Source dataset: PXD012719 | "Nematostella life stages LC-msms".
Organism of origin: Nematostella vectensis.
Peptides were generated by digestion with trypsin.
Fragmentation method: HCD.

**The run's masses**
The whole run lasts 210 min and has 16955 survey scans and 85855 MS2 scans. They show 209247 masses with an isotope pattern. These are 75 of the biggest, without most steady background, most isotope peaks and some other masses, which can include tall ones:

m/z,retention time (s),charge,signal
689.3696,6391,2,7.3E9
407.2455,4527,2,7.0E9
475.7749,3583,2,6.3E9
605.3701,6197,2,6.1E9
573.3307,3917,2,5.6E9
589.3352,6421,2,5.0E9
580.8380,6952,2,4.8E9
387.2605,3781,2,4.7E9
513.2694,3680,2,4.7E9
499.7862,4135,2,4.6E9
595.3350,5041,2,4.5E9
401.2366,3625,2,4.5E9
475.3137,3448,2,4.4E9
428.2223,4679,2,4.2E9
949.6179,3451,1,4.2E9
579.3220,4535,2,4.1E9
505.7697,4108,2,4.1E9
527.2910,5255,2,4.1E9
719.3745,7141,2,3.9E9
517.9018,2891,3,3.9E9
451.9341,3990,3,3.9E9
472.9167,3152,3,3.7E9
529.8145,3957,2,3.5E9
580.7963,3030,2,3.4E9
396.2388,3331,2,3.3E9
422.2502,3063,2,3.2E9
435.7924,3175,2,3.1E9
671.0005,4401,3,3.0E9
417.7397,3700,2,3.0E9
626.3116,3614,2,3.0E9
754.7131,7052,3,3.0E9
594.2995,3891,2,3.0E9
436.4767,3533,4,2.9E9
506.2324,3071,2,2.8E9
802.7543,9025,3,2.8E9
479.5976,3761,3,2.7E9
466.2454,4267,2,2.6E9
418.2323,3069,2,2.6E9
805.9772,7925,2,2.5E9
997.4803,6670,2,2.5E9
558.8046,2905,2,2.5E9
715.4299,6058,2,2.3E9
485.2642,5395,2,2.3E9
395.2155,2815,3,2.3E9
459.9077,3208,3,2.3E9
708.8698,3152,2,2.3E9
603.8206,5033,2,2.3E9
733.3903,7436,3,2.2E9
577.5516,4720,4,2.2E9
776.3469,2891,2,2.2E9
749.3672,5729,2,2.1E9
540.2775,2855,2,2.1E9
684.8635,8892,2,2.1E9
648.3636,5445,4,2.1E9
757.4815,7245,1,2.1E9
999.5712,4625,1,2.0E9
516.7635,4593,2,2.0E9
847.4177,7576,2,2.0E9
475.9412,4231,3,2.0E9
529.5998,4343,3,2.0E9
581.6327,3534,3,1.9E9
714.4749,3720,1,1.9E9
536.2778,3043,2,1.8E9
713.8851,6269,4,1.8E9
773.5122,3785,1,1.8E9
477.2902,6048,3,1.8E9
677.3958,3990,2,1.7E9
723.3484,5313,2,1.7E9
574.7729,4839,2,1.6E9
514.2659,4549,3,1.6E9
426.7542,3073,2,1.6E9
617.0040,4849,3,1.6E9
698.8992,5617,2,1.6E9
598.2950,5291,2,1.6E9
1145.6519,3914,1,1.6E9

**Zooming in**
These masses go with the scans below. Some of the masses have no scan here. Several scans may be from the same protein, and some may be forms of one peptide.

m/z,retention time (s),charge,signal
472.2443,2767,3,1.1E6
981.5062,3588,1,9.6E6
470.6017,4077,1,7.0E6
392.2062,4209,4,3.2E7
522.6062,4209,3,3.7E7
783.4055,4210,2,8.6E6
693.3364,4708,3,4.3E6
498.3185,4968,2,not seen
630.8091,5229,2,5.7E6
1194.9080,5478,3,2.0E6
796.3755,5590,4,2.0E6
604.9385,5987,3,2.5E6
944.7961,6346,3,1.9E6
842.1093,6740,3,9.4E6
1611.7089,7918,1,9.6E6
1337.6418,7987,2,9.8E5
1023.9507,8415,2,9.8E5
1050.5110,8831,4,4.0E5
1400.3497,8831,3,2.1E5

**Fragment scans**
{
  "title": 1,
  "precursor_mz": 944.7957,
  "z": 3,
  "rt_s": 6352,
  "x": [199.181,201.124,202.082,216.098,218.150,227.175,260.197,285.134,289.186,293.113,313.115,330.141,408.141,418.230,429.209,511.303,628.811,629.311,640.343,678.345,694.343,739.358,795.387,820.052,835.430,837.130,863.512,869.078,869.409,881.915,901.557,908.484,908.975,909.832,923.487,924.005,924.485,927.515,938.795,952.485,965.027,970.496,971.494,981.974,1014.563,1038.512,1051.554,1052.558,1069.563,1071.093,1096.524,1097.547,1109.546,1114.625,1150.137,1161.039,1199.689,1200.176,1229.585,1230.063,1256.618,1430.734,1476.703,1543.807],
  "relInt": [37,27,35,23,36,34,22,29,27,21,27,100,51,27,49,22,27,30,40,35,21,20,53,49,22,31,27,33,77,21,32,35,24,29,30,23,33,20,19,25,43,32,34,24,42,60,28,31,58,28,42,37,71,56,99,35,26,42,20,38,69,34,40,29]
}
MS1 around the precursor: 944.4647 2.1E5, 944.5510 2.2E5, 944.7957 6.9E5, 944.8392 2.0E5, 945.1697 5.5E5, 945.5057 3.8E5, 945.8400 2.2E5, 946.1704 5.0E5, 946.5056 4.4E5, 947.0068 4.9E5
Assigned peaks:
199.181,a2
201.124,y2-NH3
218.150,y2
227.175,b2
285.134,internal FH
289.186,y3
293.113,internal YE
408.141,internal YED
418.230,y4
511.303,b4
628.811,y11++
629.311,y11++ iso1
640.343,b5
678.345,y12++
694.343,y6
795.387,y7
820.052,y21+++
869.078,y22+++
869.409,y22+++ iso1
881.915,y15++
923.487,y8
924.485,y8 iso1
938.795,precursor-NH3+++
952.485,b8-H2O
970.496,b8
971.494,b8 iso1
981.974,y17++
1038.512,y9
1051.554,b9-H2O
1052.558,b9-H2O iso1
1069.563,b9
1096.524,y19++
1109.546,y10
1161.039,y20++
1229.585,y21++
1256.618,y11
1476.703,b12
Peptide: LLFHETQTVYEDVFADKTFEEAAK at M+1
Match confidence: firm, 99%
Protein: Glutathione transferase (NEMVEDRAFT_v1g188039, A7SC12)

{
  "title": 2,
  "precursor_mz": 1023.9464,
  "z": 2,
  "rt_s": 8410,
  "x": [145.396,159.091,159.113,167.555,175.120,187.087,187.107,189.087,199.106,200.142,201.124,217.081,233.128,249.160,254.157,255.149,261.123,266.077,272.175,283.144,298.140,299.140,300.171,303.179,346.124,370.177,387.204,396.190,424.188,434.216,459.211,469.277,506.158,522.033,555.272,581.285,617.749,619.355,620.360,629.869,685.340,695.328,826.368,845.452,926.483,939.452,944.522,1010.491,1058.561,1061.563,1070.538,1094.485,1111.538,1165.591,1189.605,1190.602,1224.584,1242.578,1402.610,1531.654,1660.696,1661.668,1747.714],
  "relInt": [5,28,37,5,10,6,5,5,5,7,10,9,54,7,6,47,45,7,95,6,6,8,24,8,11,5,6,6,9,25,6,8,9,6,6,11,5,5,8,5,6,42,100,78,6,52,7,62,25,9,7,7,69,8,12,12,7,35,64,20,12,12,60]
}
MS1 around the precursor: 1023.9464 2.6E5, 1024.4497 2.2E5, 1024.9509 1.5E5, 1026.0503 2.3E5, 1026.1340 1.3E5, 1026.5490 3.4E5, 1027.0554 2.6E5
Assigned peaks:
159.091,imm. W
175.120,y1
189.087,internal SE-CO
201.124,internal LS
217.081,internal SE
272.175,a2
300.171,b2
303.179,y2
346.124,internal SEE
387.204,b3
434.216,y3
459.211,internal LSEE
506.158,internal SEEC(+57.02)
581.285,y4
695.328,y5
826.368,y6
939.452,y7
1010.491,y8
1111.538,y9
1242.578,y10
1402.610,y11
1531.654,y12
1660.696,y13
1747.714,y14
Peptide: WLSEEC(+57.02)MTAIMNFMQR
Match confidence: firm, 99%
Protein: Delta(3),Delta(2)-enoyl-CoA isomerase (NEMVEDRAFT_v1g194333, A7SWU2)

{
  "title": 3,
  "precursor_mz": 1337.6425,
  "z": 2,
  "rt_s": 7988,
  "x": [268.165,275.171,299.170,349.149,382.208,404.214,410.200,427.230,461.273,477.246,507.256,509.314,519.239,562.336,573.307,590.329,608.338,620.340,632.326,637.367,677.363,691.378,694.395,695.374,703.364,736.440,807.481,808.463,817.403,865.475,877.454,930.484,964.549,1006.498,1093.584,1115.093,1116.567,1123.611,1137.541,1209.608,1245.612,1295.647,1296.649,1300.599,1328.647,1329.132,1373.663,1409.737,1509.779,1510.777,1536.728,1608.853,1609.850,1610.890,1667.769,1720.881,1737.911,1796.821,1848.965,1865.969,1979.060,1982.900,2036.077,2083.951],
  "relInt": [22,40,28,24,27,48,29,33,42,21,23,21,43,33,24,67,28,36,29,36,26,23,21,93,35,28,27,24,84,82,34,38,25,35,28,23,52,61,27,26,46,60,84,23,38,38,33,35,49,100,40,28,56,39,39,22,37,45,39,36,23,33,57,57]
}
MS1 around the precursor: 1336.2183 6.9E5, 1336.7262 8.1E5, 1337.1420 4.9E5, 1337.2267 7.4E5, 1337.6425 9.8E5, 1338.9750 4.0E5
Assigned peaks:
275.171,y3
299.170,internal NAI
349.149,internal YNA
404.214,y4
477.246,b4
519.239,y5
562.336,a5
573.307,b5-NH3
590.329,b5
632.326,y6
691.378,b6
703.364,y7
817.403,y8
877.454,b7
930.484,y9
1006.498,b8
1116.567,y10
1137.541,b9
1245.612,y11
1300.599,b10
1373.663,y12
1536.728,y13
1667.769,y14
1796.821,y15
1982.900,y16
2083.951,y17
Peptide: KYNAITWEMYQEWINALDEGAK at M+1
Match confidence: firm, 99%
Protein: Delta(3),Delta(2)-enoyl-CoA isomerase (NEMVEDRAFT_v1g194333, A7SWU2)

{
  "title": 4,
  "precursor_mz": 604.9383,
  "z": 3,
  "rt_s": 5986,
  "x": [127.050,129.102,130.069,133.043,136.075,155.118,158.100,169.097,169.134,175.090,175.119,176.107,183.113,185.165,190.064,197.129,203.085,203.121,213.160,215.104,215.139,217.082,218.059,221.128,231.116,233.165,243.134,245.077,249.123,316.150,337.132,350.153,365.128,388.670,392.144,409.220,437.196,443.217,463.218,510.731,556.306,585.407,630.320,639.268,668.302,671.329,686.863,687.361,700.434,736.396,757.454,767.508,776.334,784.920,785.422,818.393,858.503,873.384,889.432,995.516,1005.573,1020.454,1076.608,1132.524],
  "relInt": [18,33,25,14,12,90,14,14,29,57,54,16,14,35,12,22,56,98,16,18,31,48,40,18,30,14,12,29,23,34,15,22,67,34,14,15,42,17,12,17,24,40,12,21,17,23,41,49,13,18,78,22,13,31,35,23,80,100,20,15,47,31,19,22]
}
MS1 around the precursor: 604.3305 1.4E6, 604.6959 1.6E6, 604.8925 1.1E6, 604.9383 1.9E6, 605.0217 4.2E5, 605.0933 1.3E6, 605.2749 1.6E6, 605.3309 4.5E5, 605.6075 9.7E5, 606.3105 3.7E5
Assigned peaks:
133.043,a1
175.119,y1
190.064,a2
218.059,b2
316.150,internal SEV
337.132,a3
365.128,b3
388.670,y6++
409.220,y3
437.196,y7++
463.218,internal SEVF
510.731,y8++
639.268,y5
668.302,y11++
776.334,y6
873.384,y7
1020.454,y8
Peptide: C(+57.02)GFISEVFPHDDFSR
Match confidence: firm, 99%
Protein: Delta(3),Delta(2)-enoyl-CoA isomerase (NEMVEDRAFT_v1g194333, A7SWU2)

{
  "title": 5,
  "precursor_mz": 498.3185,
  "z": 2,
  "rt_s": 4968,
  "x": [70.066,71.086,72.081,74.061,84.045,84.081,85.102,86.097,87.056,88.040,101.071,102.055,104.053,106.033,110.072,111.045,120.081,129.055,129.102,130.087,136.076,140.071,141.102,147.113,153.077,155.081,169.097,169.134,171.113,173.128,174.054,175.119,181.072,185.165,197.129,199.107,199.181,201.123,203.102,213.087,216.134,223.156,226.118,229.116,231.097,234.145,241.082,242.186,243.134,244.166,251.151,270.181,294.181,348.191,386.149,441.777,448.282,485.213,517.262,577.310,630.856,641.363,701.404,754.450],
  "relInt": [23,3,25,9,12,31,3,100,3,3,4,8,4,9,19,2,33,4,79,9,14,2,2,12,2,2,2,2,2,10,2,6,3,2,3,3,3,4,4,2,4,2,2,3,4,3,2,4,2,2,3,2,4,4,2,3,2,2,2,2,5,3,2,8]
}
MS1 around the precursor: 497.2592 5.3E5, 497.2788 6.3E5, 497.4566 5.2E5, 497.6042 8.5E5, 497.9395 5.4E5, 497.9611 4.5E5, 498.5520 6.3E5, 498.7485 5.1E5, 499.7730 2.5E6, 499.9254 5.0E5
Assigned peaks:
84.081,imm. K-NH3
86.097,imm. L/I
120.081,imm. F
129.102,y1-H2O
130.087,y1-NH3
136.076,imm. Y
147.113,y1
242.186,b2
294.181,y2
348.191,internal LYA
441.777,y7++
641.363,y5
754.450,y6
Peptide: LKLYALFK
Match confidence: firm, 98%
Protein: Delta(3),Delta(2)-enoyl-CoA isomerase (NEMVEDRAFT_v1g194333, A7SWU2)

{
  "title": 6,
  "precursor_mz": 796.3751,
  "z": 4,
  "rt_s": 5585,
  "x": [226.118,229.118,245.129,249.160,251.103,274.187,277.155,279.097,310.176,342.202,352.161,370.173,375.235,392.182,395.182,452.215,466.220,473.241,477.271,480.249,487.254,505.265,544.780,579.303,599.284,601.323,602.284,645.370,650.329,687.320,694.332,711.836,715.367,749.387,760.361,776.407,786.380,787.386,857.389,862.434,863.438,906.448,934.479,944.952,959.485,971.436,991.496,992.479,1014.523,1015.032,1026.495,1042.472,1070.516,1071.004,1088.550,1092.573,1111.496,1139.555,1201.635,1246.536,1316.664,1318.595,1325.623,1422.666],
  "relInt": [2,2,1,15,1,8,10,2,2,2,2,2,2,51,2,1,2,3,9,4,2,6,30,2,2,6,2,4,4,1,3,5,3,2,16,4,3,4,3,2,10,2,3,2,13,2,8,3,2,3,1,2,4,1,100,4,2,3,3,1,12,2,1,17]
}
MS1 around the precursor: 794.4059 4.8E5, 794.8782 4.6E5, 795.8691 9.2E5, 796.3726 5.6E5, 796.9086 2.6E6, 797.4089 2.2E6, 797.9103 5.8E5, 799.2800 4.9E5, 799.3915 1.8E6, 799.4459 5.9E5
Assigned peaks:
310.176,y2
395.182,b3
466.220,b4
473.241,y3
480.249,y7++
579.303,b5
602.284,y4
694.332,b6
715.367,y5
857.389,b7
862.434,y6
863.438,y6 iso1
944.952,y15++
959.485,y7
971.436,b8
1026.495,y16++
1042.472,b9
1070.516,y8-NH3
1111.496,b19++
Peptide: AWHAIDYNASYDAQKEETQPFIEYYK at M+2
Match confidence: good, 90%
Protein: Glutathione transferase (NEMVEDRAFT_v1g188039, A7SC12)

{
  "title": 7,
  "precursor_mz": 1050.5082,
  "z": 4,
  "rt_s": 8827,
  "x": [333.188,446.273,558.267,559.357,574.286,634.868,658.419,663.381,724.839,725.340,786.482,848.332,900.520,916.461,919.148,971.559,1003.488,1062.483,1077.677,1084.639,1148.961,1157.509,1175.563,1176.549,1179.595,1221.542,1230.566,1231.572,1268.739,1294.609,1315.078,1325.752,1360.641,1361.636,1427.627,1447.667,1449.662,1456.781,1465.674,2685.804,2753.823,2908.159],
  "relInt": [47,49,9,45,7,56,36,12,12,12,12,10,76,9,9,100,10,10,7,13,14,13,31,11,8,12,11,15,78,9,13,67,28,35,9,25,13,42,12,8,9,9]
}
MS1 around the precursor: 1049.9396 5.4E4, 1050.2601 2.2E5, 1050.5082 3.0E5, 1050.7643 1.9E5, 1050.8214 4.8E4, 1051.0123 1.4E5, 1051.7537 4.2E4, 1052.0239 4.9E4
Assigned peaks:
333.188,y3
446.273,y4
558.267,b5
559.357,y5
634.868,y12++
658.419,y6
663.381,y13++
786.482,y7
900.520,y8
971.559,y9
1062.483,b9
1084.639,y10
1175.563,b10
1221.542,b22-H2O++
1268.739,y12
1325.752,y13
1360.641,b12
1361.636,b12 iso1
1427.627,b26-H2O++
1447.667,b13
1456.781,y14
Peptide: ATFHTPFMELGQSPEGC(+57.02)SSFTFPAIMGPSLANQVLLASR at M+2
Match confidence: good, 85%
Close rivals: ATFHTPFMELGQ(+0.98)SPEGC(+57.02)SSFTFPAIMGPSLANQVLLASR at M+1 - speculative, 5%
Protein: Delta(3),Delta(2)-enoyl-CoA isomerase (NEMVEDRAFT_v1g194333, A7SWU2)

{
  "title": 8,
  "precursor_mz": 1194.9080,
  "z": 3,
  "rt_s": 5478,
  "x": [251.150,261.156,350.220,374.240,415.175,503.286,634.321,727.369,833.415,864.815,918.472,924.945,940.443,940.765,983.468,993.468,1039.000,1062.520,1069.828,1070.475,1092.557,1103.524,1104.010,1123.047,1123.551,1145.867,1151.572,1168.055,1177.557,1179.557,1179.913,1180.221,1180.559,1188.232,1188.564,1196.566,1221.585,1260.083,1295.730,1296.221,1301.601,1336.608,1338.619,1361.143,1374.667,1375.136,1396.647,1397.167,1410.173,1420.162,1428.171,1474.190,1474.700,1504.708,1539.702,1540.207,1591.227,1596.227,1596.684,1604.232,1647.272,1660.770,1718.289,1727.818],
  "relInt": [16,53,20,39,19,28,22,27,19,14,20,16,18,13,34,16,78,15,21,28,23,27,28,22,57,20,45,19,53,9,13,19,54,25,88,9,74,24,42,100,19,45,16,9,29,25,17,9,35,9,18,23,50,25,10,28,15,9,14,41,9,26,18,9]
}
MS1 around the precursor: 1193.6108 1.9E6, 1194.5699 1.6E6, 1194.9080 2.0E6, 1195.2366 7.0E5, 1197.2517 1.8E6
Assigned peaks:
261.156,y2
374.240,y3
503.286,y4
634.321,y5
727.369,b6
833.415,y7
924.945,b15++
993.468,b8
1039.000,b17++
1062.520,y9
1103.524,b18++
1123.047,y20++
1123.551,y20++ iso1
1180.559,y21++
1188.232,precursor-H2O+++
1188.564,precursor-NH3+++
1221.585,b10
1260.083,b22++
1301.601,b23-H2O++
1336.608,b11
1410.173,b25++
1474.190,b26++
1474.700,b26++ iso1
1504.708,y14
1539.702,b27++
1540.207,y27-NH3++
1604.232,b28++
1660.770,b29++
Peptide: ARQELEHELDDLNERLDEQGGATQAQMELNK at M+2
Match confidence: good, 90%
Protein: Myosin motor domain-containing protein (NEMVEDRAFT_v1g60683, A7RUF8)

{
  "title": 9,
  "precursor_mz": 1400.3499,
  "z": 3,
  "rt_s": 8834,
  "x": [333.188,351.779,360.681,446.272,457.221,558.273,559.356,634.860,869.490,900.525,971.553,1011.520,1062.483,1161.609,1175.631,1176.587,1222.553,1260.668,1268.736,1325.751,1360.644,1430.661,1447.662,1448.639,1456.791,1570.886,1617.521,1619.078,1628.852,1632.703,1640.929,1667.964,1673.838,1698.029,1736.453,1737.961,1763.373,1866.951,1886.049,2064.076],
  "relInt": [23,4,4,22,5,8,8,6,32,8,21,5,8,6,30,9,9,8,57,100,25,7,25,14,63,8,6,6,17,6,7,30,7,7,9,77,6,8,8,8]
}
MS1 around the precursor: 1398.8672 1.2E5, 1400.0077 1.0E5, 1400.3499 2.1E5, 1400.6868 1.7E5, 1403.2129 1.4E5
Assigned peaks:
333.188,y3
446.272,y4
457.221,b4
558.273,b5
559.356,y5
634.860,y12++
869.490,y17++
900.525,y8
971.553,y9
1062.483,b9
1268.736,y12
1325.751,y13
1360.644,b12
1430.661,b13-NH3
1447.662,b13
1456.791,y14
1640.929,y16
1737.961,y17
1763.373,y33-NH3++
Peptide: ATFHTPFMELGQSPEGC(+57.02)SSFTFPAIMGPSLANQVLLASR at M+2
Match confidence: good, 90%
Protein: Delta(3),Delta(2)-enoyl-CoA isomerase (NEMVEDRAFT_v1g194333, A7SWU2)

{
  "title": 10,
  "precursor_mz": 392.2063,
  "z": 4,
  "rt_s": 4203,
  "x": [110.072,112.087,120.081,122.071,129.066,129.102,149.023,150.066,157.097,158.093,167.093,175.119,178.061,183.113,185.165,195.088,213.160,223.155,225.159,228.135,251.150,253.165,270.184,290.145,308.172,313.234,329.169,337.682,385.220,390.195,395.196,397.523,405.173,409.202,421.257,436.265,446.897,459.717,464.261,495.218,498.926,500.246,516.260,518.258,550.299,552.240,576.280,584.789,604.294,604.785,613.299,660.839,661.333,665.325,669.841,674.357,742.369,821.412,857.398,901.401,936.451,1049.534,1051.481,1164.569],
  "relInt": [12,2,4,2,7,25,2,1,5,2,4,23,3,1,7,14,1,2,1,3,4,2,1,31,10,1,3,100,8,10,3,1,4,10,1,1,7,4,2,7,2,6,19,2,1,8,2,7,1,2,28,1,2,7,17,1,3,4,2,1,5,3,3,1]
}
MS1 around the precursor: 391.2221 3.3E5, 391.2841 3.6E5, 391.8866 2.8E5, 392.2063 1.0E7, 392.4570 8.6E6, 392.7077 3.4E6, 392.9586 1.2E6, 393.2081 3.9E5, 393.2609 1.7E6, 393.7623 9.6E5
Assigned peaks:
110.072,imm. H
112.087,imm. R-NH3
129.066,b2
129.102,internal GV-CO
157.097,internal GV
158.093,y1-NH3
167.093,internal GH-CO
175.119,y1
185.165,internal VL-CO
195.088,internal GH
213.160,internal VL
223.155,internal HL-CO
228.135,b3
251.150,internal HL
290.145,y2
308.172,internal LGH
329.169,y5-NH3++
337.682,y5++
385.220,internal DLR
390.195,y9+++
395.196,y6++
405.173,y3
409.202,y10+++
421.257,internal LGHL
446.897,y11+++
459.717,y7++
495.218,internal HLED
498.926,y13+++
500.246,internal DLRD
516.260,y8++
576.280,y9-NH3++
584.789,y9++
604.294,y10-H2O++
604.785,y10-NH3++
613.299,y10++
660.839,y11-H2O++
661.333,y11-NH3++
669.841,y11++
674.357,y5
901.401,y7-NH3
Peptide: AGVLGHLEDLRDDR
Match confidence: firm, 99%
Protein: Myosin motor domain-containing protein (NEMVEDRAFT_v1g60683, A7RUF8)

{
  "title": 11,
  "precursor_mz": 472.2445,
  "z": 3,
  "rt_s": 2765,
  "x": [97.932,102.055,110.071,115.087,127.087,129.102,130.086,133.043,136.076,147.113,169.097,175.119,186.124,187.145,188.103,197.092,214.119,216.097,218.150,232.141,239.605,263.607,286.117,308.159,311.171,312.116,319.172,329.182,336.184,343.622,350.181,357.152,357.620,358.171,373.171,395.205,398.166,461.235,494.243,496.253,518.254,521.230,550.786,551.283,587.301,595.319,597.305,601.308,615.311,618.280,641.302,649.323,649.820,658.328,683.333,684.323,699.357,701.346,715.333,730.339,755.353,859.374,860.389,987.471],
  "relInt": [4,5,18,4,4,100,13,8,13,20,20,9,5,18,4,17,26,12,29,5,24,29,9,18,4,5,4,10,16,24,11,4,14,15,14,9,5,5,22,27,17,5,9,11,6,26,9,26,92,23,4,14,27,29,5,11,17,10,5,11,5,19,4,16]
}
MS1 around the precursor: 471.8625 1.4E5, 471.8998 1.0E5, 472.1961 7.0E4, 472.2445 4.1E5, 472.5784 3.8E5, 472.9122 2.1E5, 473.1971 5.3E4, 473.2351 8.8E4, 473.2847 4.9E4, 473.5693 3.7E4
Assigned peaks:
102.055,imm. E
129.102,y1-H2O
130.086,y1-NH3
147.113,y1
186.124,a2
188.103,internal NT-CO
197.092,b2-NH3
214.119,b2
216.097,internal NT
218.150,y2
308.159,y6++
329.182,y3-H2O
373.171,internal KED
398.166,internal PGNE
461.235,y4
494.243,y9++
518.254,y5
550.786,y10++
551.283,y10++ iso1
597.305,y6-H2O
601.308,y11++
615.311,y6
649.323,y12-H2O++
649.820,y12-NH3++
658.328,y12++
730.339,y7
859.374,y8
987.471,y9
Peptide: VNTLKEDPGNEAK
Match confidence: firm, 99%
Protein: Delta(3),Delta(2)-enoyl-CoA isomerase (NEMVEDRAFT_v1g194333, A7SWU2)

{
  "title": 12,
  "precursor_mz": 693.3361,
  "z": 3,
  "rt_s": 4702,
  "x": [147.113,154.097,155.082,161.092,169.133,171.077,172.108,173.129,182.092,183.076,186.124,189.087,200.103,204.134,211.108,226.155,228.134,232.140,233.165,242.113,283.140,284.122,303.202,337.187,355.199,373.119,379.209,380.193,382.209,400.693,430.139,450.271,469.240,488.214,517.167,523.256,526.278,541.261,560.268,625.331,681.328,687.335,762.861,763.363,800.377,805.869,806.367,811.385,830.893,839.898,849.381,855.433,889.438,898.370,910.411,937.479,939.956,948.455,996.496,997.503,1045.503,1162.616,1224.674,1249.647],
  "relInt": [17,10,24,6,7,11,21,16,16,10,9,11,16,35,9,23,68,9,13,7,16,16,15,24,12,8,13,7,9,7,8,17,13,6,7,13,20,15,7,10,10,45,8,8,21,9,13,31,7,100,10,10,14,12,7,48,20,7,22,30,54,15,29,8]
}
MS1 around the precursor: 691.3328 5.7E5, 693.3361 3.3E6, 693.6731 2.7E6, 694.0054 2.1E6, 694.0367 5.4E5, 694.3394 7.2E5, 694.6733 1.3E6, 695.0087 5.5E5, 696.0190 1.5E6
Assigned peaks:
147.113,y1
155.082,internal GP
172.108,a2
182.092,b2-H2O
183.076,b2-NH3
186.124,y2-H2O
200.103,b2
204.134,y2
226.155,internal PK
283.140,b3-H2O
284.122,b3-NH3
303.202,y3
355.199,internal TVGP
373.119,internal PC(+57.02)D
382.209,b4-H2O
430.139,internal GPC(+57.02)D
450.271,y4
469.240,y9++
488.214,internal PGAFD
625.331,y12++
687.335,precursor-H2O+++
762.861,y14++
763.363,y14++ iso1
805.869,b16-H2O++
806.367,b16-NH3++
811.385,y15++
830.893,y16-H2O++
839.898,y16++
889.438,y17++
898.370,b9-H2O
937.479,y9
939.956,y18++
1162.616,y11
1249.647,y12
Peptide: QATVGPC(+57.02)DSPKPGAFDFVGK
Match confidence: firm, 99%
Protein: Delta(3),Delta(2)-enoyl-CoA isomerase (NEMVEDRAFT_v1g194333, A7SWU2)

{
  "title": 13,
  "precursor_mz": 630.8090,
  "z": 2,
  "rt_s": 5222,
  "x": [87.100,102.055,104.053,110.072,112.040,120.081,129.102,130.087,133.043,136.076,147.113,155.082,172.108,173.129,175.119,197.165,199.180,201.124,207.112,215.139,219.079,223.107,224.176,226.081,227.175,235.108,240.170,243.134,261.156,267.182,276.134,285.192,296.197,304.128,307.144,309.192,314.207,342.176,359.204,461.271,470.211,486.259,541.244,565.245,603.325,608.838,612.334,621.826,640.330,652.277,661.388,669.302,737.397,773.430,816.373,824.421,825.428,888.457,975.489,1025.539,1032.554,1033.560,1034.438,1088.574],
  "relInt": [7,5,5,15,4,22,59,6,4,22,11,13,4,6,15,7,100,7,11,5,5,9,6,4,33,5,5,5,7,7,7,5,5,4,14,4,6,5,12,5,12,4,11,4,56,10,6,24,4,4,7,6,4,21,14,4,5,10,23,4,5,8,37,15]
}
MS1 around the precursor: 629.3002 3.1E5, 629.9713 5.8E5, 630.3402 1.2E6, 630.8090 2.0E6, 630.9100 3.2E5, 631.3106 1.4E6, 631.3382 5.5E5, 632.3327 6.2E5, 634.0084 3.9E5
Assigned peaks:
104.053,imm. M
120.081,imm. F
129.102,y1-H2O
130.087,y1-NH3
133.043,imm. C(cam)
136.076,imm. Y
147.113,y1
199.180,a2
227.175,b2
296.197,b3-H2O
307.144,y2
314.207,b3
470.211,y3
541.244,y4
652.277,y5-NH3
669.302,y5
816.373,y6
1034.438,y8
Peptide: IISMFQAYC(+57.02)K
Match confidence: firm, 99%
Protein: Myosin motor domain-containing protein (NEMVEDRAFT_v1g60683, A7RUF8)

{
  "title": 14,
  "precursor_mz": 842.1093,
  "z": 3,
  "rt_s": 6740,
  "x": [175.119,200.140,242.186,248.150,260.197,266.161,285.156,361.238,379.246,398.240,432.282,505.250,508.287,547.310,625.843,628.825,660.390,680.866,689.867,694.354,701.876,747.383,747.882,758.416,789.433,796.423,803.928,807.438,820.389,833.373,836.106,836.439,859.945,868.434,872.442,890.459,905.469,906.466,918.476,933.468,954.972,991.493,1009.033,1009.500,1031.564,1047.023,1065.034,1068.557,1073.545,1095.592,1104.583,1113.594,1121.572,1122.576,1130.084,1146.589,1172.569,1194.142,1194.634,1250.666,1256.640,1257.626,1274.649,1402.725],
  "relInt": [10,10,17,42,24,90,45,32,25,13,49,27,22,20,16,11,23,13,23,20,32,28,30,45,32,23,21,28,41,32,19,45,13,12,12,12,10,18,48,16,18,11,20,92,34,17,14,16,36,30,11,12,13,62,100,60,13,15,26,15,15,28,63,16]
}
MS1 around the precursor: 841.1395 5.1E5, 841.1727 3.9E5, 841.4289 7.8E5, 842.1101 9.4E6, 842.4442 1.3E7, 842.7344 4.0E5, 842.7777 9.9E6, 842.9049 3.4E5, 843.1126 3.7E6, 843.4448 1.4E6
Assigned peaks:
242.186,y2-H2O
248.150,b2-H2O
260.197,y2
266.161,b2
361.238,y3
379.246,b3
432.282,y4
505.250,b9++
508.287,b4
547.310,y5
625.843,b11++
628.825,y11-H2O++
660.390,y6
680.866,b12-H2O++
689.867,b12++
694.354,b6
701.876,y12++
747.383,b13++
747.882,b13++ iso1
758.416,y13++
789.433,y7
796.423,y21+++
803.928,b14++
807.438,b7
836.106,precursor-H2O+++
836.439,precursor-NH3+++
859.945,b15-NH3++
868.434,b15++
918.476,y8
991.493,b9-H2O
1009.033,y18++
1009.500,b9
1031.564,y9
1047.023,b18++
1065.034,y19-NH3++
1073.545,y19++
1104.583,b10-H2O
1121.572,y20-NH3++
1122.576,b10
1130.084,y20++
1146.589,y10
1194.142,y21++
1194.634,y21++ iso1
1250.666,b11
1256.640,y11-H2O
1257.626,y11-NH3
1274.649,y11
1402.725,y12
Peptide: HKLEGEISDLKQDIEELDATLK
Match confidence: firm, 99%
Protein: Myosin motor domain-containing protein (NEMVEDRAFT_v1g60683, A7RUF8)

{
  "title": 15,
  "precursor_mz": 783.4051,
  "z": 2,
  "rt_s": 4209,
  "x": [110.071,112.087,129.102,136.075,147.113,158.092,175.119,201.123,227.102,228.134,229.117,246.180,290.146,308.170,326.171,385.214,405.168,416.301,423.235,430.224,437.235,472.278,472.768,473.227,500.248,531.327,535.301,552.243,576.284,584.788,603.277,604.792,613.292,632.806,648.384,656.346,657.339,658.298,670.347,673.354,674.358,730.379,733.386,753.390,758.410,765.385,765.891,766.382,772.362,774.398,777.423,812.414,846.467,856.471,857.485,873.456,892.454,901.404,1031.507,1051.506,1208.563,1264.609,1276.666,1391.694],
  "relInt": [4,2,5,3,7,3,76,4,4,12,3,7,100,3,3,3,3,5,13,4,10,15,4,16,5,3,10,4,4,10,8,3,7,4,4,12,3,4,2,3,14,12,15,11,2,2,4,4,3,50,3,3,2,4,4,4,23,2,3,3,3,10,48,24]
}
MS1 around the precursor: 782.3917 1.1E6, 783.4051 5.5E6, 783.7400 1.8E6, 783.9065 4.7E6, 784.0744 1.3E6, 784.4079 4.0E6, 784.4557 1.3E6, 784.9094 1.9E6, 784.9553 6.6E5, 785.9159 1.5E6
The same neutral mass as scan 10, at another charge and at about the same time. Recurring here: that scan's b3, y1, y2, y3, y5, y9++ and y10++.
Assigned peaks:
110.071,imm. H
112.087,imm. R-NH3
158.092,y1-NH3
175.119,y1
201.123,internal DL-CO
228.134,b3
229.117,internal DL
290.146,y2
308.170,internal LGH
405.168,y3
500.248,internal DLRD
535.301,b6
576.284,y9-NH3++
584.788,y9++
604.792,y10-NH3++
613.292,y10++
648.384,b7
656.346,y5-H2O
657.339,y5-NH3
674.358,y5
772.362,y6-NH3
774.398,precursor-H2O++
777.423,b8
892.454,b9
901.404,y7-NH3
1031.507,y8
1208.563,y10-NH3
1276.666,b12
1391.694,b13
Peptide: AGVLGHLEDLRDDR
Match confidence: firm, 99%
Protein: Myosin motor domain-containing protein (NEMVEDRAFT_v1g60683, A7RUF8)

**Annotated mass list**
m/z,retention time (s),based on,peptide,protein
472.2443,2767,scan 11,VNTLKEDPGNEAK,"Delta(3),Delta(2)-enoyl-CoA isomerase (A7SWU2)"
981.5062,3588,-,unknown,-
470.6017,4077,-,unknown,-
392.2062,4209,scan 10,AGVLGHLEDLRDDR,Myosin motor domain-containing protein (A7RUF8)
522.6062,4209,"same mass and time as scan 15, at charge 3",AGVLGHLEDLRDDR,Myosin motor domain-containing protein (A7RUF8)
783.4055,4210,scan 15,AGVLGHLEDLRDDR,Myosin motor domain-containing protein (A7RUF8)
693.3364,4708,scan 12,QATVGPC(+57.02)DSPKPGAFDFVGK,"Delta(3),Delta(2)-enoyl-CoA isomerase (A7SWU2)"
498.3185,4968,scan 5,LKLYALFK,"Delta(3),Delta(2)-enoyl-CoA isomerase (A7SWU2)"
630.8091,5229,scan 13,IISMFQAYC(+57.02)K,Myosin motor domain-containing protein (A7RUF8)
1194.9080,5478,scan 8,ARQELEHELDDLNERLDEQGGATQAQMELNK at M+2,Myosin motor domain-containing protein (A7RUF8)
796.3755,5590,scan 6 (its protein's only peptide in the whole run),AWHAIDYNASYDAQKEETQPFIEYYK at M+2,Glutathione transferase (A7SC12) (rests on one peptide)
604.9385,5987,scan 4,C(+57.02)GFISEVFPHDDFSR,"Delta(3),Delta(2)-enoyl-CoA isomerase (A7SWU2)"
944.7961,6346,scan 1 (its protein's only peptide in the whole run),LLFHETQTVYEDVFADKTFEEAAK at M+1,Glutathione transferase (A7SC12) (rests on one peptide)
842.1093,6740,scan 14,HKLEGEISDLKQDIEELDATLK,Myosin motor domain-containing protein (A7RUF8)
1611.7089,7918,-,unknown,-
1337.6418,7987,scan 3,KYNAITWEMYQEWINALDEGAK at M+1,"Delta(3),Delta(2)-enoyl-CoA isomerase (A7SWU2)"
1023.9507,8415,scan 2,WLSEEC(+57.02)MTAIMNFMQR,"Delta(3),Delta(2)-enoyl-CoA isomerase (A7SWU2)"
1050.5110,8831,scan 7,ATFHTPFMELGQSPEGC(+57.02)SSFTFPAIMGPSLANQVLLASR at M+2,"Delta(3),Delta(2)-enoyl-CoA isomerase (A7SWU2)"
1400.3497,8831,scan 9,ATFHTPFMELGQSPEGC(+57.02)SSFTFPAIMGPSLANQVLLASR at M+2,"Delta(3),Delta(2)-enoyl-CoA isomerase (A7SWU2)"

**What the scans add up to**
- Scans 1 and 6: 2 peptides of Glutathione transferase (NEMVEDRAFT_v1g188039, A7SC12). These scans cover residues 24-47 and 116-141 of its 235 residues.
- Scans 2, 3, 4, 5, 7, 9, 11 and 12: 7 peptides of Delta(3),Delta(2)-enoyl-CoA isomerase (NEMVEDRAFT_v1g194333, A7SWU2). These scans cover residues 46-86, 159-180, 266-304, 314-328 and 375-390 of its 393 residues.
- Scans 8, 10, 13, 14 and 15: 4 peptides of Myosin motor domain-containing protein (NEMVEDRAFT_v1g60683, A7RUF8). These scans cover residues 49-62, 66-75, 223-244 and 417-447 of its 513 residues.